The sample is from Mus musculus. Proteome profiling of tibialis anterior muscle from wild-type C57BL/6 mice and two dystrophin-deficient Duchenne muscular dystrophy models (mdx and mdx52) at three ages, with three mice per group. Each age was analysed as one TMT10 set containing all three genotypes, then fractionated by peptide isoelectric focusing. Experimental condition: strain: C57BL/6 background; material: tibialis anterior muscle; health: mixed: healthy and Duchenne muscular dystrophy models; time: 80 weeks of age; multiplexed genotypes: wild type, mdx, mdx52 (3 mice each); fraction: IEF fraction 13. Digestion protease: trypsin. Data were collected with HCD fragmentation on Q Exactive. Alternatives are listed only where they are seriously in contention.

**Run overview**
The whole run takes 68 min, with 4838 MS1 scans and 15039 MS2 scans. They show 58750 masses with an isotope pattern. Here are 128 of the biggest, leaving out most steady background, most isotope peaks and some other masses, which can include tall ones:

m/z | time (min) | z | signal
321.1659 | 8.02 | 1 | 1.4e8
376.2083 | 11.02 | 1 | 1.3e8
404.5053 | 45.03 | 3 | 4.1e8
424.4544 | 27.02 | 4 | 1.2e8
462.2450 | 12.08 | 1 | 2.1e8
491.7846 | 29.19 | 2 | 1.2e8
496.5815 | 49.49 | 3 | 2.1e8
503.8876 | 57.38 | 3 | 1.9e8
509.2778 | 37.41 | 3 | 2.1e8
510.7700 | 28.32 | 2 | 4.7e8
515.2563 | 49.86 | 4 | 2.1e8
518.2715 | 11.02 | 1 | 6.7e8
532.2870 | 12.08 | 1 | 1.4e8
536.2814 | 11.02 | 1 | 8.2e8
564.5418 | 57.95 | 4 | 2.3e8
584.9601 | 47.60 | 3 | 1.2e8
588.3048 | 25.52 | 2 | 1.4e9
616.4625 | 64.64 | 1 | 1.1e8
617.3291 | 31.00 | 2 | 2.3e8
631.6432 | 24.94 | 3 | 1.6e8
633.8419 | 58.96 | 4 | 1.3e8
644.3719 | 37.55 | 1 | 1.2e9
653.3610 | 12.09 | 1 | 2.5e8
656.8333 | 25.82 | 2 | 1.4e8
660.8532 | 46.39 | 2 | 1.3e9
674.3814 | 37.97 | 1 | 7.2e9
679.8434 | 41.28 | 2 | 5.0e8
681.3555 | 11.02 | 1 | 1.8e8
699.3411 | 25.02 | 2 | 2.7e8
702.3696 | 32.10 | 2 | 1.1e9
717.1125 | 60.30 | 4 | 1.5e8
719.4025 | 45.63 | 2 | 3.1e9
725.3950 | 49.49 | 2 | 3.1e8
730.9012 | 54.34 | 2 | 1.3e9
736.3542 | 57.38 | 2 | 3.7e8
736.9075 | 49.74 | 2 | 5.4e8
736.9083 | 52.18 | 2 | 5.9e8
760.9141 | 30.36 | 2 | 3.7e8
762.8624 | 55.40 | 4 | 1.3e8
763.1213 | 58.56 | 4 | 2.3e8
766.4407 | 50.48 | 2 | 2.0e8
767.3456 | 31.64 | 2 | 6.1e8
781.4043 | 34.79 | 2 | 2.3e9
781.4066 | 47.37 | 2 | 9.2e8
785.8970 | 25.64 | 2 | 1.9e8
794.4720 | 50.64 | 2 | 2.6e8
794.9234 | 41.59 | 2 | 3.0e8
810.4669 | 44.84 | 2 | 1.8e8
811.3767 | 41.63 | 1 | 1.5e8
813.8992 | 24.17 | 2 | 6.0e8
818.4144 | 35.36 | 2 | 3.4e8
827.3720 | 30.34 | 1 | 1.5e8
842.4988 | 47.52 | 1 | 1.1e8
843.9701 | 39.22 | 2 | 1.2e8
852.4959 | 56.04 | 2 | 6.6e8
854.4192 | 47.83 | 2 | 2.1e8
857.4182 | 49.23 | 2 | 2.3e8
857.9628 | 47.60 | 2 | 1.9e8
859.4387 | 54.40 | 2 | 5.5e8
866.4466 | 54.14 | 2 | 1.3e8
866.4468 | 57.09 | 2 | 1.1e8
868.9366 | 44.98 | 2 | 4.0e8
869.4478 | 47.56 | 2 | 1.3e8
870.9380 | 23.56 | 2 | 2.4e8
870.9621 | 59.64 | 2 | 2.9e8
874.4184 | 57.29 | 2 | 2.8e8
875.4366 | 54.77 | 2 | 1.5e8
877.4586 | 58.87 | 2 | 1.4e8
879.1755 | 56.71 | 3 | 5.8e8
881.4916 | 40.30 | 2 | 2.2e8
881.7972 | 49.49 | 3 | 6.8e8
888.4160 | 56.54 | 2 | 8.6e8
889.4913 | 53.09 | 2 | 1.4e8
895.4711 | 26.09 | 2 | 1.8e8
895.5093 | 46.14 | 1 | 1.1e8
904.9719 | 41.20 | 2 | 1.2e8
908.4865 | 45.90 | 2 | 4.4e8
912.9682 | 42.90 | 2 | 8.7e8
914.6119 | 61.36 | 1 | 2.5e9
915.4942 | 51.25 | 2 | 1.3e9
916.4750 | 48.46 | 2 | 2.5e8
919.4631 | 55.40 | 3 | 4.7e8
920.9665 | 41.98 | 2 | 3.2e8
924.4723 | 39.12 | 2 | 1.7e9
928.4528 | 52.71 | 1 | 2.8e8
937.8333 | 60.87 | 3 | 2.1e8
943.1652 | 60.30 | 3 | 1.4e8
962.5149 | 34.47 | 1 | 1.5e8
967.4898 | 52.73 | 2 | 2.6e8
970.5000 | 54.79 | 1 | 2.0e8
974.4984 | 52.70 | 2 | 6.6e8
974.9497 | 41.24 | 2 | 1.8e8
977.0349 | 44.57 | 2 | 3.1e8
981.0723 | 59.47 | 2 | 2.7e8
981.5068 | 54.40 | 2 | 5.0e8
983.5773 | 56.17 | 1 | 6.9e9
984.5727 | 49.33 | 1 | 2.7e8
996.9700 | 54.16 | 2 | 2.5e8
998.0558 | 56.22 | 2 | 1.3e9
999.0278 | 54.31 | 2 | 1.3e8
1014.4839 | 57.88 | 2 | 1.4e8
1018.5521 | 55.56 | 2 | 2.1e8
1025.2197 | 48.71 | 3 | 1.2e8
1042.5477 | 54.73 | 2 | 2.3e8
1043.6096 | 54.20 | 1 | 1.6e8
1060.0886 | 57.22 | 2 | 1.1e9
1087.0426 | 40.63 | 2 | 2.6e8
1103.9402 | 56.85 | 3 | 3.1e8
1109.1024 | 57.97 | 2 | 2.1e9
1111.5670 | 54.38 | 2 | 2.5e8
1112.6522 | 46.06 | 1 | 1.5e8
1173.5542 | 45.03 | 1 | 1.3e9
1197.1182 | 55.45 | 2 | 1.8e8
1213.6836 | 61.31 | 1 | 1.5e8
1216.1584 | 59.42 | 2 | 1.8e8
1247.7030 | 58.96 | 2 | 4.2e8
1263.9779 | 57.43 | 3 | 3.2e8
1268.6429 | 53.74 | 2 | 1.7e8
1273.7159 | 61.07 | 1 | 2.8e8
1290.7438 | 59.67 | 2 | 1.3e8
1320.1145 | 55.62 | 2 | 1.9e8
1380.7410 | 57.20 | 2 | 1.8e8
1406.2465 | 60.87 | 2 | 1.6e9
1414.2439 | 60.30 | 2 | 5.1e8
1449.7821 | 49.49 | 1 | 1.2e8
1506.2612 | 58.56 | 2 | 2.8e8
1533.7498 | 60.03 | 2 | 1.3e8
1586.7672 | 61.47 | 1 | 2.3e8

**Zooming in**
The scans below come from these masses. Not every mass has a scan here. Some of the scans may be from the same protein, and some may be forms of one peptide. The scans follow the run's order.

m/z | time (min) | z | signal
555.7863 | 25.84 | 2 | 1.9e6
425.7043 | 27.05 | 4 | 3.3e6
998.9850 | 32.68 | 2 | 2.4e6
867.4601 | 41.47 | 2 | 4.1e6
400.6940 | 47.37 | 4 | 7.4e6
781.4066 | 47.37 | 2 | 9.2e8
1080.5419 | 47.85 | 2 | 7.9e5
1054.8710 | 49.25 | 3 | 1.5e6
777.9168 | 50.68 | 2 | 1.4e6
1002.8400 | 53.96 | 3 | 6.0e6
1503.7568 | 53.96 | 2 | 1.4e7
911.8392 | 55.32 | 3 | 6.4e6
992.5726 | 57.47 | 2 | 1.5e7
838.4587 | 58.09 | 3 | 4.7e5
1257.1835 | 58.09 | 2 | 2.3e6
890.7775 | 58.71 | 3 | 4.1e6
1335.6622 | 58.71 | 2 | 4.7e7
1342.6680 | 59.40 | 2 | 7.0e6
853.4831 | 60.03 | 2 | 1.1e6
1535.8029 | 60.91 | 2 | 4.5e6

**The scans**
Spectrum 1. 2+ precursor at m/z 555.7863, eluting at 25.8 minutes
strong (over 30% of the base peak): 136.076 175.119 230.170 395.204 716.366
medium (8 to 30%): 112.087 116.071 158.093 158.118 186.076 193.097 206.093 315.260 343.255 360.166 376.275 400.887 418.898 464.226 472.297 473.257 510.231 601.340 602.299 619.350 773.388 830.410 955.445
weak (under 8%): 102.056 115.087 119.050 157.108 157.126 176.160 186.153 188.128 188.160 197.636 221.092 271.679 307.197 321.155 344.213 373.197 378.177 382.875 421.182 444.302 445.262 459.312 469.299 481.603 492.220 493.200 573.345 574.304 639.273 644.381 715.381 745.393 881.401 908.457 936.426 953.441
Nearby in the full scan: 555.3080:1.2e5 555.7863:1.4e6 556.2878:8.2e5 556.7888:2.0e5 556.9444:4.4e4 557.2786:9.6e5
Candidate: (+229.16)-LEEN(+0.98)GYR [0.99]
From: Oxysterol-binding protein 1 (Osbp, Q3B7Z2)
Annotated peaks: 102.056 imm(E), 112.087 imm(R-NH3), 136.076 imm(Y), 157.108 y1-H2O, 158.093 y1-NH3, 175.119 y1, 193.097 int. GY-CO, 221.092 int. GY, 230.170 cleaved tag, 315.260 a1, 321.155 y2-NH3, 343.255 b1, 378.177 y3-NH3, 395.204 y3, 444.302 a2, 472.297 b2, 492.220 y4-H2O, 493.200 y4-NH3, 510.231 y4, 573.345 a3, 601.340 b3, 639.273 y5, 716.366 b4, 745.393 a5, 773.388 b5

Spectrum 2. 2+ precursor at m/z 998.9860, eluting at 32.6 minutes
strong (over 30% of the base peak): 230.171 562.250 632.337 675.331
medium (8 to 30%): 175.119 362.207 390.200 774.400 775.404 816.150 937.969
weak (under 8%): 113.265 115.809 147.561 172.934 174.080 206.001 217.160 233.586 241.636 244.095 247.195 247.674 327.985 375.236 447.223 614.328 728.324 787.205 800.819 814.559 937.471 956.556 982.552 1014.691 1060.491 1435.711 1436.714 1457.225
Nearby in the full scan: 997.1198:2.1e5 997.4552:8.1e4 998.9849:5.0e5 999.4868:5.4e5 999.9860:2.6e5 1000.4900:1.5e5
Candidate: (+229.16)-C(+57.02)GDIVYANQDQEVTR [0.99]
From: CMRF35-like molecule 9 (Cd300lg, Q1ERP8)
Annotated peaks: 175.119 y1, 230.171 cleaved tag, 244.095 int. QD, 362.207 a1, 375.236 y3, 390.200 b1, 447.223 b2, 562.250 b3, 614.328 y5-H2O, 632.337 y5, 675.331 b4, 774.400 b5, 937.471 b6, 1060.491 y9, 1435.711 y12, 1436.714 y12 M+1

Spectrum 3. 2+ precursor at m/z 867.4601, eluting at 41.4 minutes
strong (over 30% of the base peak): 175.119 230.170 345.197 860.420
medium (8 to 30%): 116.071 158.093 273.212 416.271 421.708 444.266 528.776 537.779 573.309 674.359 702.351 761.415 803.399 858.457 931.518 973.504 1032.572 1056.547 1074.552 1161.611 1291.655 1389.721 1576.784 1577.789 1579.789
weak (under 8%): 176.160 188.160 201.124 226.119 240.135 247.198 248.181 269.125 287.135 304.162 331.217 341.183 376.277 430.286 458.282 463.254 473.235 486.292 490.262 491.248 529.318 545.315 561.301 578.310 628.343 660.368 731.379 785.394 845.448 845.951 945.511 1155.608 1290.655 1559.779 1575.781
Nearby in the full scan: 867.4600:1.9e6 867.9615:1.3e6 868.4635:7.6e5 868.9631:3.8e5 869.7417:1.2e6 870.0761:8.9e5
Candidate: (+229.16)-DVEETGITVASVER [0.99]
From: Zinc finger CCCH domain-containing protein 15 (Zc3h15, Q3TIV5)
Annotated peaks: 158.093 y1-NH3, 175.119 y1, 201.124 int. TV, 230.170 cleaved tag, 287.135 y2-NH3, 304.162 y2, 345.197 b1, 416.271 a2, 444.266 b2, 473.235 y4-NH3, 490.262 y4, 545.315 a3, 561.301 y5, 573.309 b3, 660.368 y6, 674.359 a4, 702.351 b4, 761.415 y7, 785.394 b5-H2O, 803.399 b5, 858.457 precursor-H2O(2+), 860.420 b6, 931.518 y9, 945.511 a7, 973.504 b7, 1032.572 y10, 1056.547 b8-H2O, 1074.552 b8, 1155.608 b9-H2O, 1161.611 y11, 1290.655 y12, 1291.655 y12 M+1, 1389.721 y13

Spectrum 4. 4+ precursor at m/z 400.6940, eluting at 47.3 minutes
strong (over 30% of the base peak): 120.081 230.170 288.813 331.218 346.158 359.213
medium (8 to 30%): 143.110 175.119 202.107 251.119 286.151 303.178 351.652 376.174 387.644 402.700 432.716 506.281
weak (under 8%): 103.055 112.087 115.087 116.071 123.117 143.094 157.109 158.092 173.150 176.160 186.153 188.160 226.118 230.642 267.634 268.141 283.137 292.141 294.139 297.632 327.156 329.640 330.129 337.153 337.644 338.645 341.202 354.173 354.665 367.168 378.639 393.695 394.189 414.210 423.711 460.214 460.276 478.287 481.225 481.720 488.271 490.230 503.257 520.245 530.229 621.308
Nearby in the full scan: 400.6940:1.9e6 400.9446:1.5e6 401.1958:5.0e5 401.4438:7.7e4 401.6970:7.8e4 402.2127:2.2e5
Candidate: unassigned

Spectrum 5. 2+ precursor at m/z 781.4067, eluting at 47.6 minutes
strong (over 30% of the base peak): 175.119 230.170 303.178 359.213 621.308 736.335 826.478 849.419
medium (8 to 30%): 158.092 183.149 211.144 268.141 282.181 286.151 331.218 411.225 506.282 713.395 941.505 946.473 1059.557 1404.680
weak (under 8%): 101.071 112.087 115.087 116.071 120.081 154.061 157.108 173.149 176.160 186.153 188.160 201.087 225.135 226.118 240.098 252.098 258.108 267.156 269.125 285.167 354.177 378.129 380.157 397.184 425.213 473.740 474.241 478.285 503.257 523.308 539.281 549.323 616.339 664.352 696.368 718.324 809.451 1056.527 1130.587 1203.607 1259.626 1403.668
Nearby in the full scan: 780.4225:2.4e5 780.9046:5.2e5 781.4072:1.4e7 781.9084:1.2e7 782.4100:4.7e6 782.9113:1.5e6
Candidate: (+229.16)-EFDDLPLAEQR [0.99]
From: Sarcoplasmic/endoplasmic reticulum calcium ATPase 1 (Atp2a1, Q8R429)
Annotated peaks: 101.071 imm(Q), 112.087 imm(R-NH3), 120.081 imm(F), 157.108 y1-H2O, 158.092 y1-NH3, 175.119 y1, 183.149 int. LP-CO, 201.087 int. AE, 211.144 int. LP, 230.170 cleaved tag, 240.098 int. EQ-H2O, 258.108 int. EQ, 282.181 int. PLA, 285.167 y2-H2O, 286.151 y2-NH3, 303.178 y2, 331.218 a1, 359.213 b1, 378.129 int. FDD, 411.225 int. PLAE, 478.285 a2, 503.257 y4, 506.282 b2, 539.281 int. PLAEQ, 616.339 y5, 621.308 b3, 696.368 y6-NH3, 713.395 y6, 718.324 b4-H2O, 736.335 b4, 809.451 y7-NH3, 826.478 y7, 849.419 b5, 941.505 y8, 946.473 b6, 1056.527 y9, 1059.557 b7, 1130.587 b8, 1203.607 y10, 1259.626 b9

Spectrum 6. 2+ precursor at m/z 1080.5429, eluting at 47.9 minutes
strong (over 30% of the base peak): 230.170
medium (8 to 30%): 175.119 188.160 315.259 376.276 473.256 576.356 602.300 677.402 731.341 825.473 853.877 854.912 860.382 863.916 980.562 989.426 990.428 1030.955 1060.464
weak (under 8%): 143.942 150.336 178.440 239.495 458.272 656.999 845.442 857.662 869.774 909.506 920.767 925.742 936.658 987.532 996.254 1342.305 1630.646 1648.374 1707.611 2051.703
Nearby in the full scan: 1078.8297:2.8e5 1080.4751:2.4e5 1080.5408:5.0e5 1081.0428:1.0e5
Candidate: (+229.16)-NEEEEEAIYFTAEK(+229.16) [0.99]
From: Stromal interaction molecule 2 (Stim2, P83093)
Annotated peaks: 230.170 cleaved tag, 376.276 y1, 473.256 b2, 576.356 y3, 602.300 b3, 677.402 y4, 731.341 b4, 860.382 b5, 987.532 y6, 989.426 b6, 990.428 b6 M+1, 1060.464 b7

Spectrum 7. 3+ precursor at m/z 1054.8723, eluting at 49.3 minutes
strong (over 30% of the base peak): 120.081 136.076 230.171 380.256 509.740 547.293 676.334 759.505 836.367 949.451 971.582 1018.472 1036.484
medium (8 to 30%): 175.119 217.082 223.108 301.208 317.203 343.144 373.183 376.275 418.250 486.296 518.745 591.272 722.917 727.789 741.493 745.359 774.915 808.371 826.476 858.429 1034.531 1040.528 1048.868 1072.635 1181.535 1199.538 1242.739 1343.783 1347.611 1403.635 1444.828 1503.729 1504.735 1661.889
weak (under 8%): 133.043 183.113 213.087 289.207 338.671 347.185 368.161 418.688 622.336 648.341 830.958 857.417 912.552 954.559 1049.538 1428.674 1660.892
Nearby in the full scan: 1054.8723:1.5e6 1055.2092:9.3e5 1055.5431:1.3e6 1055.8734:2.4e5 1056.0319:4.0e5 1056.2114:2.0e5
Candidate: (+229.16)-STEEC(+57.02)LSYFGVSETTGLTPDQVK(+229.16)R [0.99]
From: Sarcoplasmic/endoplasmic reticulum calcium ATPase 1 (Atp2a1, Q8R429)
Annotated peaks: 120.081 imm(F), 133.043 imm(C(cam)), 136.076 imm(Y), 175.119 y1, 213.087 int. PD, 217.082 int. SE, 230.171 cleaved tag, 289.207 a1, 317.203 b1, 368.161 int. YFG, 380.256 y4(2+), 418.250 b2, 486.296 y6(2+), 547.293 b3, 648.341 a4, 676.334 b4, 722.917 y11(2+), 741.493 y4-H2O, 759.505 y4, 808.371 a5, 830.958 y13(2+), 836.367 b5, 949.451 b6, 954.559 y6-NH3, 971.582 y6, 1018.472 b7-H2O, 1036.484 b7, 1048.868 precursor-H2O(3+), 1072.635 y7, 1181.535 b8-H2O, 1199.538 b8, 1242.739 y9, 1343.783 y10, 1403.635 b10, 1444.828 y11

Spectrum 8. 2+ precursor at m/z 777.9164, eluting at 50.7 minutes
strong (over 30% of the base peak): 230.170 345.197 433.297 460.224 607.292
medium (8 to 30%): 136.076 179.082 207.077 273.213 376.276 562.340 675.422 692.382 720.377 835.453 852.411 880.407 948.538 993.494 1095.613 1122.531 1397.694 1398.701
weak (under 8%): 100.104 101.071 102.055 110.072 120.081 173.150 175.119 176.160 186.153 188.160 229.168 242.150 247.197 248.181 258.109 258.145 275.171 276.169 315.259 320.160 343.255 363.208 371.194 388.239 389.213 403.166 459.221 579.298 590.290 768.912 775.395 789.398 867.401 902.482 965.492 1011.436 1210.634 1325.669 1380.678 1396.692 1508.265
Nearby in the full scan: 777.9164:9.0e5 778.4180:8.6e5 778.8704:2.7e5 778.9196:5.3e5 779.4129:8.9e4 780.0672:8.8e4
Candidate: (+229.16)-DDFLC(+57.02)LEGK(+229.16) [0.99]
From: Plasma membrane calcium-transporting ATPase 4 (Atp2b4, Q6Q477)
Annotated peaks: 102.055 imm(E), 120.081 imm(F), 230.170 cleaved tag, 345.197 b1, 376.276 y1, 403.166 int. C(+57.02)LE, 433.297 y2, 460.224 b2, 562.340 y3, 579.298 a3, 607.292 b3, 675.422 y4, 692.382 a4, 720.377 b4, 768.912 precursor-H2O(2+), 835.453 y5, 852.411 a5, 880.407 b5, 948.538 y6, 965.492 a6, 993.494 b6, 1095.613 y7, 1122.531 b7, 1210.634 y8

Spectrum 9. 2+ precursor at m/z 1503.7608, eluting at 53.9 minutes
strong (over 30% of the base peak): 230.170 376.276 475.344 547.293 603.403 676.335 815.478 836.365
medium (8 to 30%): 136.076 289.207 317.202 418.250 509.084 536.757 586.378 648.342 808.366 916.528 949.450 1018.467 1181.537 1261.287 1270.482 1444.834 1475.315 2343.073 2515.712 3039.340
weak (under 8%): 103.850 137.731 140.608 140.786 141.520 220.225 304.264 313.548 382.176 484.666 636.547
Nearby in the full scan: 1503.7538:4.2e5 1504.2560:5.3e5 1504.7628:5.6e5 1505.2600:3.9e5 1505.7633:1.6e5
Compared with scan 7, this peptide measures about 156.09 Da lighter. The peaks in common include scan 7's b1, b2, b3, b4, b5 and b6. Shifted by that mass: that scan's y4 to 603.403 (y3 here), y6 to 815.478 (y5 here), y7 to 916.528 (y6 here).
Candidate: (+229.16)-STEEC(+57.02)LSYFGVSETTGLTPDQVK(+229.16) [0.99]
From: Sarcoplasmic/endoplasmic reticulum calcium ATPase 1 (Atp2a1, Q8R429)
Annotated peaks: 136.076 imm(Y), 230.170 cleaved tag, 289.207 a1, 317.202 b1, 376.276 y1, 418.250 b2, 475.344 y2, 547.293 b3, 586.378 y3-NH3, 603.403 y3, 648.342 a4, 676.335 b4, 808.366 a5, 815.478 y5, 836.365 b5, 916.528 y6, 949.450 b6, 1018.467 b7-H2O, 1181.537 b8-H2O

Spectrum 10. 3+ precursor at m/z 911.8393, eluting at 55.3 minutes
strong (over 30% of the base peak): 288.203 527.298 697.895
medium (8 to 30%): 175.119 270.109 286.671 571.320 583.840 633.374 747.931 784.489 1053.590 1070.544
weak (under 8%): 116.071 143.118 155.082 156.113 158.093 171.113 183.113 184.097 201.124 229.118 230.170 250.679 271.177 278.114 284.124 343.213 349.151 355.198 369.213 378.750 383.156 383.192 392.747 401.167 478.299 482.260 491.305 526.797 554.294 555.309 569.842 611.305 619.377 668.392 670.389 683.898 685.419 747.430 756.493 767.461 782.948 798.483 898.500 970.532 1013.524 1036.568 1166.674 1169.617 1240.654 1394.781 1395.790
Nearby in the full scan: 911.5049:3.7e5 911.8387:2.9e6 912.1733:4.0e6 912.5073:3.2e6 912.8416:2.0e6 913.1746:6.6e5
Candidate: (+229.16)-ARDIVPGDIVEVAVGDK(+100.02)VPADIR [0.65]; (+229.16)-ARDIVPGDIVEVAVGDK(+100.02)VPADLR [0.20]
The sequence fits with Ile and with Leu.
From: Sarcoplasmic/endoplasmic reticulum calcium ATPase 1 (Atp2a1, Q8R429) (or a close relative)
Annotated peaks under the best match: 143.118 int. VA-CO, 155.082 int. PG, 158.093 y1-NH3, 171.113 int. VA, 175.119 y1, 201.124 int. DI-CO, 229.118 int. DI, 230.170 cleaved tag, 270.109 int. PGD, 271.177 y2-NH3, 284.124 int. PAD, 286.671 b3(2+), 288.203 y2, 343.213 b4(2+), 383.192 int. PGDI, 392.747 b5(2+), 401.167 int. GDK(+100.02), 482.260 int. PGDIV, 527.298 b8(2+), 554.294 y5-NH3, 555.309 b3-NH3, 571.320 y5, 583.840 b9(2+), 611.305 int. PGDIVE, 633.374 b10(2+), 668.392 b4-NH3, 670.389 y6, 685.419 b4, 697.895 b11(2+), 747.430 b12(2+), 747.931 b12(2+) M+1, 756.493 a5, 767.461 b5-NH3, 782.948 b13(2+), 784.489 b5, 898.500 y7, 1013.524 y8, 1036.568 b8-NH3, 1053.590 b8, 1070.544 y9, 1166.674 b9, 1169.617 y10, 1240.654 y11, 1394.781 b11, 1395.790 b11 M+1

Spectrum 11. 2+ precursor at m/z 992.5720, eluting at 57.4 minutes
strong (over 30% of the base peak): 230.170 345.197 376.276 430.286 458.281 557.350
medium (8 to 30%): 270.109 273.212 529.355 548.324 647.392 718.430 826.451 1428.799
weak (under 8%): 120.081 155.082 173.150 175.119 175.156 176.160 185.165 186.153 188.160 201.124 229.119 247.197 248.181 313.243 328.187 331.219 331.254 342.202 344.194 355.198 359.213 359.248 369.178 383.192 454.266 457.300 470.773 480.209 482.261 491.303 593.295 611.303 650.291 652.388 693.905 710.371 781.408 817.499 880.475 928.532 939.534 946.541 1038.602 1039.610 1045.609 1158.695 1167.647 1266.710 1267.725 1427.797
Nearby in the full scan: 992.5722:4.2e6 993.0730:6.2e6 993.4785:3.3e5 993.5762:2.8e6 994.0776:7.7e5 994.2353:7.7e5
Candidate: (+229.16)-DIVPGDIVEVAVGDK(+229.16) [0.99]
From: Sarcoplasmic/endoplasmic reticulum calcium ATPase 1 (Atp2a1, Q8R429) (or a close relative)
Annotated peaks: 155.082 int. PG, 201.124 int. DI-CO, 229.119 int. DI, 230.170 cleaved tag, 270.109 int. PGD, 328.187 int. DIV, 342.202 int. IVE, 345.197 b1, 359.248 y1-NH3, 369.178 int. VPGD, 376.276 y1, 383.192 int. PGDI, 430.286 a2, 458.281 b2, 482.261 int. PGDIV, 491.303 y2, 529.355 a3, 548.324 y3, 557.350 b3, 611.303 int. PGDIVE, 647.392 y4, 718.430 y5, 817.499 y6, 826.451 b6, 928.532 y7-H2O, 939.534 b7, 946.541 y7, 1038.602 b8, 1039.610 b8 M+1, 1045.609 y8, 1158.695 y9, 1167.647 b9, 1266.710 b10, 1427.797 y12, 1428.799 y12 M+1

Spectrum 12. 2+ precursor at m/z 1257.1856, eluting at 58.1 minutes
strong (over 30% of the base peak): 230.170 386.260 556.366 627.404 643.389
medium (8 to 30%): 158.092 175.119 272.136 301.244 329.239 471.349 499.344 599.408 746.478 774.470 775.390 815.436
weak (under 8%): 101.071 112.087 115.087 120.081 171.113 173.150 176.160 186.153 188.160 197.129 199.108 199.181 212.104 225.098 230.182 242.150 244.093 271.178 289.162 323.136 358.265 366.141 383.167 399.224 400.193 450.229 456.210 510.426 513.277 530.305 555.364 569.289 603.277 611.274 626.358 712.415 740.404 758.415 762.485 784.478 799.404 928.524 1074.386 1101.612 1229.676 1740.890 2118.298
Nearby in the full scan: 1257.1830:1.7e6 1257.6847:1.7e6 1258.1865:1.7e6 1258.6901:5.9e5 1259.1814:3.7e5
Candidate: (+229.16)-VGIGAFPTEQINEIGDLLQNR [0.99]
From: Adenylosuccinate synthetase isozyme 1 (Adss1, P28650)
Annotated peaks: 101.071 imm(Q), 112.087 imm(R-NH3), 120.081 imm(F), 158.092 y1-NH3, 171.113 int. GI, 175.119 y1, 199.108 int. PT, 230.170 cleaved tag, 242.150 int. QI, 244.093 int. NE, 272.136 y2-NH3, 289.162 y2, 301.244 a1, 329.239 b1, 358.265 a2, 386.260 b2, 399.224 int. IGDL, 400.193 y3-NH3, 456.210 int. PTEQ, 471.349 a3, 499.344 b3, 513.277 y4-NH3, 530.305 y4, 556.366 b4, 569.289 int. PTEQI, 599.408 a5, 626.358 y5-NH3, 627.404 b5, 643.389 y5, 740.404 y6-H2O, 746.478 a6, 758.415 y6, 774.470 b6, 815.436 y7, 928.524 y8, 1101.612 b9, 1229.676 b10

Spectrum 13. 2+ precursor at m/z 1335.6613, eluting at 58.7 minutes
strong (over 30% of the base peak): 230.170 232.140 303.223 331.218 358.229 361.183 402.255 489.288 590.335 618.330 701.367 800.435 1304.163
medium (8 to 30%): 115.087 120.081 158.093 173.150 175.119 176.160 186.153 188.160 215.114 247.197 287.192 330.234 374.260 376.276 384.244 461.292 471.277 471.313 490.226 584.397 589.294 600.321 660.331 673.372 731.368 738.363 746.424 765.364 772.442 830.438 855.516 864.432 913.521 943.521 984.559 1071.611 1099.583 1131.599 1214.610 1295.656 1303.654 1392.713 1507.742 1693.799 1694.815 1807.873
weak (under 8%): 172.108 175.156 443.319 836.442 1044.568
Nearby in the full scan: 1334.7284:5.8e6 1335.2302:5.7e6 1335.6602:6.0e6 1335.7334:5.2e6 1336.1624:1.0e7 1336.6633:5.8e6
Candidate: (+229.16)-TASEM(+15.99)VLADDNFSTIVAAVEEGR [0.99]
From: Sarcoplasmic/endoplasmic reticulum calcium ATPase 1 (Atp2a1, Q8R429) (or a close relative)
Annotated peaks: 120.081 imm(F), 158.093 y1-NH3, 175.119 y1, 215.114 y2-NH3, 230.170 cleaved tag, 232.140 y2, 303.223 a1, 331.218 b1, 361.183 y3, 374.260 a2, 384.244 b2-H2O, 402.255 b2, 461.292 a3, 471.277 b3-H2O, 489.288 b3, 490.226 y4, 589.294 y5, 590.335 a4, 600.321 b4-H2O, 618.330 b4, 660.331 y6, 701.367 b5-CH4SO, 731.368 y7, 765.364 b5, 800.435 b6-CH4SO, 830.438 y8, 836.442 a6, 864.432 b6, 913.521 b7-CH4SO, 943.521 y9, 984.559 b8-CH4SO, 1044.568 y10, 1099.583 b9-CH4SO, 1131.599 y11, 1214.610 b10-CH4SO, 1303.654 precursor-CH4SO(2+), 1304.163 precursor-CH4SO(2+) M+1, 1392.713 y13, 1507.742 y14, 1693.799 y16, 1694.815 y16 M+1

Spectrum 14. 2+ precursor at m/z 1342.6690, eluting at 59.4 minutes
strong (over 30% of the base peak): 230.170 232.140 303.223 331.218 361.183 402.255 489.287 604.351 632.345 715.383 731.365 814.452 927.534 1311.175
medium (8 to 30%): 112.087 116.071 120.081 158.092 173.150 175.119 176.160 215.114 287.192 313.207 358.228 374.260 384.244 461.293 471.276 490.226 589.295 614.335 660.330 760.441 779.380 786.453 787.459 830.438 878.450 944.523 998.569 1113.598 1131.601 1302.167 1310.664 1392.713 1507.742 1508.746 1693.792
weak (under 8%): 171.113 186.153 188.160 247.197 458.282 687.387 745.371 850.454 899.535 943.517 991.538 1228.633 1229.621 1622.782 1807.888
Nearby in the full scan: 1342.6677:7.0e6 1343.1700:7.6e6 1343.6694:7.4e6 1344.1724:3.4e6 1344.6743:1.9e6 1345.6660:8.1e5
Against scan 13, this peptide measures about 14.02 Da heavier. Recurring here: that scan's y6, y7, y8, y9, y11, y13, y14 and y16. Moved by the same mass: that scan's b4 to 632.345, b5 to 779.380, b6 to 878.450.
Candidate: (+229.16)-TASE(+14.02)M(+15.99)VLADDNFSTIVAAVEEGR [0.90]
From: Sarcoplasmic/endoplasmic reticulum calcium ATPase 1 (Atp2a1, Q8R429) (or a close relative)
Annotated peaks: 112.087 imm(R-NH3), 120.081 imm(F), 158.092 y1-NH3, 171.113 int. VA, 175.119 y1, 215.114 y2-NH3, 230.170 cleaved tag, 232.140 y2, 303.223 a1, 331.218 b1, 361.183 y3, 374.260 a2, 384.244 b2-H2O, 402.255 b2, 461.293 a3, 471.276 b3-H2O, 489.287 b3, 490.226 y4, 589.295 y5, 604.351 a4, 614.335 b4-H2O, 632.345 b4, 660.330 y6, 715.383 b5-CH4SO, 731.365 y7, 745.371 y14-H2O(2+), 779.380 b5, 814.452 b6-CH4SO, 830.438 y8, 850.454 a6, 878.450 b6, 927.534 b7-CH4SO, 943.517 y9, 991.538 b7, 998.569 b8-CH4SO, 1113.598 y11-H2O, 1131.601 y11, 1228.633 b10-CH4SO, 1310.664 precursor-CH4SO(2+), 1311.175 precursor-CH4SO(2+) M+1, 1392.713 y13, 1507.742 y14, 1508.746 y14 M+1, 1693.792 y16

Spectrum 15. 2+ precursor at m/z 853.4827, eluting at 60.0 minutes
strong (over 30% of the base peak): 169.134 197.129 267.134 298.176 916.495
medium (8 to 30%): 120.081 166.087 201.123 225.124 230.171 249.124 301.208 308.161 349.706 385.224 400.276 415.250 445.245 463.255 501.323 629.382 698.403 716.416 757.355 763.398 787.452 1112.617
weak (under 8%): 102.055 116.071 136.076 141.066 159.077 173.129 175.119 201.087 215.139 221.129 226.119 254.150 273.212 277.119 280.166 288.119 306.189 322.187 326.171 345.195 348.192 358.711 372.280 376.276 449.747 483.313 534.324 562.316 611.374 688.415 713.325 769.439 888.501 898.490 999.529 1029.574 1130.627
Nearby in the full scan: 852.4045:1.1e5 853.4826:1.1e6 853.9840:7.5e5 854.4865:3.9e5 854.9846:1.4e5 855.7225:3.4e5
Candidate: (+229.16)-AVTQSAEITIPVTF [0.99]
From: Heat shock protein beta-1 (Hspb1, P14602)
Annotated peaks: 102.055 imm(E), 120.081 imm(F), 141.066 int. SA-H2O, 159.077 int. SA, 166.087 y1, 169.134 int. PV-CO, 173.129 int. VT-CO, 197.129 int. PV, 201.087 int. AE, 201.123 int. VT, 215.139 int. IT, 230.171 cleaved tag, 249.124 y2-H2O, 267.134 y2, 273.212 a1, 280.166 int. PVT-H2O, 288.119 int. SAE, 298.176 int. PVT, 301.208 b1, 348.192 y3-H2O, 372.280 a2, 400.276 b2, 445.245 y4-H2O, 463.255 y4, 483.313 b3-H2O, 501.323 b3, 611.374 b4-H2O, 629.382 b4, 688.415 a5, 698.403 b5-H2O, 716.416 b5, 769.439 b6-H2O, 787.452 b6, 888.501 a7, 898.490 b7-H2O, 916.495 b7, 1029.574 b8, 1112.617 b9-H2O, 1130.627 b9

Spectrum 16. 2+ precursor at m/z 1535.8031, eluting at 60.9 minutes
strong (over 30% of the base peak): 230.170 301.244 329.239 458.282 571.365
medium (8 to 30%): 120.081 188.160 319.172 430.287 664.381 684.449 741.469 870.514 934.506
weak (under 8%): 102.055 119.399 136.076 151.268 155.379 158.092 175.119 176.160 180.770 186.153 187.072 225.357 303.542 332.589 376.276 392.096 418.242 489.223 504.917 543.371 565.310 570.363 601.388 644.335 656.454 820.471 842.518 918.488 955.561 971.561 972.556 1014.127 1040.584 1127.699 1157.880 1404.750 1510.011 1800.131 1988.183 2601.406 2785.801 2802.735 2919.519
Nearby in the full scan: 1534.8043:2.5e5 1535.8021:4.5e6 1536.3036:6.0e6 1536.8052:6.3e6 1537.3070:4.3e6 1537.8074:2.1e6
Candidate: (+229.16)-VELLGETSIAEC(+57.02)LTYLDNGVVFVGSR [0.99]
From: DNA damage-binding protein 1 (Ddb1, Q3U1J4)
Annotated peaks: 102.055 imm(E), 120.081 imm(F), 136.076 imm(Y), 158.092 y1-NH3, 175.119 y1, 187.072 int. GE, 230.170 cleaved tag, 301.244 a1, 319.172 y3, 329.239 b1, 418.242 y4, 430.287 a2, 458.282 b2, 543.371 a3, 565.310 y5, 571.365 b3, 656.454 a4, 664.381 y6, 684.449 b4, 741.469 b5, 820.471 y8, 842.518 a6, 870.514 b6, 934.506 y9, 971.561 b7, 972.556 b7 M+1, 1040.584 b8-H2O

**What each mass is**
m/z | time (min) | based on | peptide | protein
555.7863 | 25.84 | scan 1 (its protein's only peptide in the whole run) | (+229.16)-LEEN(+0.98)GYR | Osbp (rests on one peptide)
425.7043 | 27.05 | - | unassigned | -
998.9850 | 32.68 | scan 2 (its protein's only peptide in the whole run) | (+229.16)-C(+57.02)GDIVYANQDQEVTR | Cd300lg (rests on one peptide)
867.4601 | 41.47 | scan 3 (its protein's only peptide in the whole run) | (+229.16)-DVEETGITVASVER | Zc3h15 (rests on one peptide)
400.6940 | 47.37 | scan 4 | unassigned | -
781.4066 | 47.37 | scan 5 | (+229.16)-EFDDLPLAEQR | Atp2a1
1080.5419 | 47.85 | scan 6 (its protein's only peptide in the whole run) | (+229.16)-NEEEEEAIYFTAEK(+229.16) | Stim2 (rests on one peptide)
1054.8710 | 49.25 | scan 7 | (+229.16)-STEEC(+57.02)LSYFGVSETTGLTPDQVK(+229.16)R | Atp2a1
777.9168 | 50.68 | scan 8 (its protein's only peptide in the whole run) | (+229.16)-DDFLC(+57.02)LEGK(+229.16) | Atp2b4 (rests on one peptide)
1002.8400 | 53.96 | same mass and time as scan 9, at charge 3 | (+229.16)-STEEC(+57.02)LSYFGVSETTGLTPDQVK(+229.16) | Atp2a1
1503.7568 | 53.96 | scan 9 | (+229.16)-STEEC(+57.02)LSYFGVSETTGLTPDQVK(+229.16) | Atp2a1
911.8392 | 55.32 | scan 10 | (+229.16)-ARDIVPGDIVEVAVGDK(+100.02)VPADIR (I or L uncertain) | Atp2a1 (or a close relative)
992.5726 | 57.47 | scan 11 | (+229.16)-DIVPGDIVEVAVGDK(+229.16) | Atp2a1 (or a close relative)
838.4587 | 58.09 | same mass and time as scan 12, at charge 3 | (+229.16)-VGIGAFPTEQINEIGDLLQNR | Adss1
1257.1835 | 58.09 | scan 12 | (+229.16)-VGIGAFPTEQINEIGDLLQNR | Adss1
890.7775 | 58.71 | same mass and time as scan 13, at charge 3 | (+229.16)-TASEM(+15.99)VLADDNFSTIVAAVEEGR | Atp2a1 (or a close relative)
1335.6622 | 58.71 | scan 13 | (+229.16)-TASEM(+15.99)VLADDNFSTIVAAVEEGR | Atp2a1 (or a close relative)
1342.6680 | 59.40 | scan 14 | (+229.16)-TASE(+14.02)M(+15.99)VLADDNFSTIVAAVEEGR | Atp2a1 (or a close relative)
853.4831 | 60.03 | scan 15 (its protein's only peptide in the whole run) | (+229.16)-AVTQSAEITIPVTF | Hspb1 (rests on one peptide)
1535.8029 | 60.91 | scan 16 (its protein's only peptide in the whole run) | (+229.16)-VELLGETSIAEC(+57.02)LTYLDNGVVFVGSR | Ddb1 (rests on one peptide)

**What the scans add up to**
- Scans 5, 7, 9, 10, 11, 13 and 14: 6 peptides of Sarcoplasmic/endoplasmic reticulum calcium ATPase 1 (Atp2a1, Q8R429). These scans cover residues 8-31, 142-164, 657-667 and 729-751 of its 994 residues. 3 of the peptides could also come from a close relative.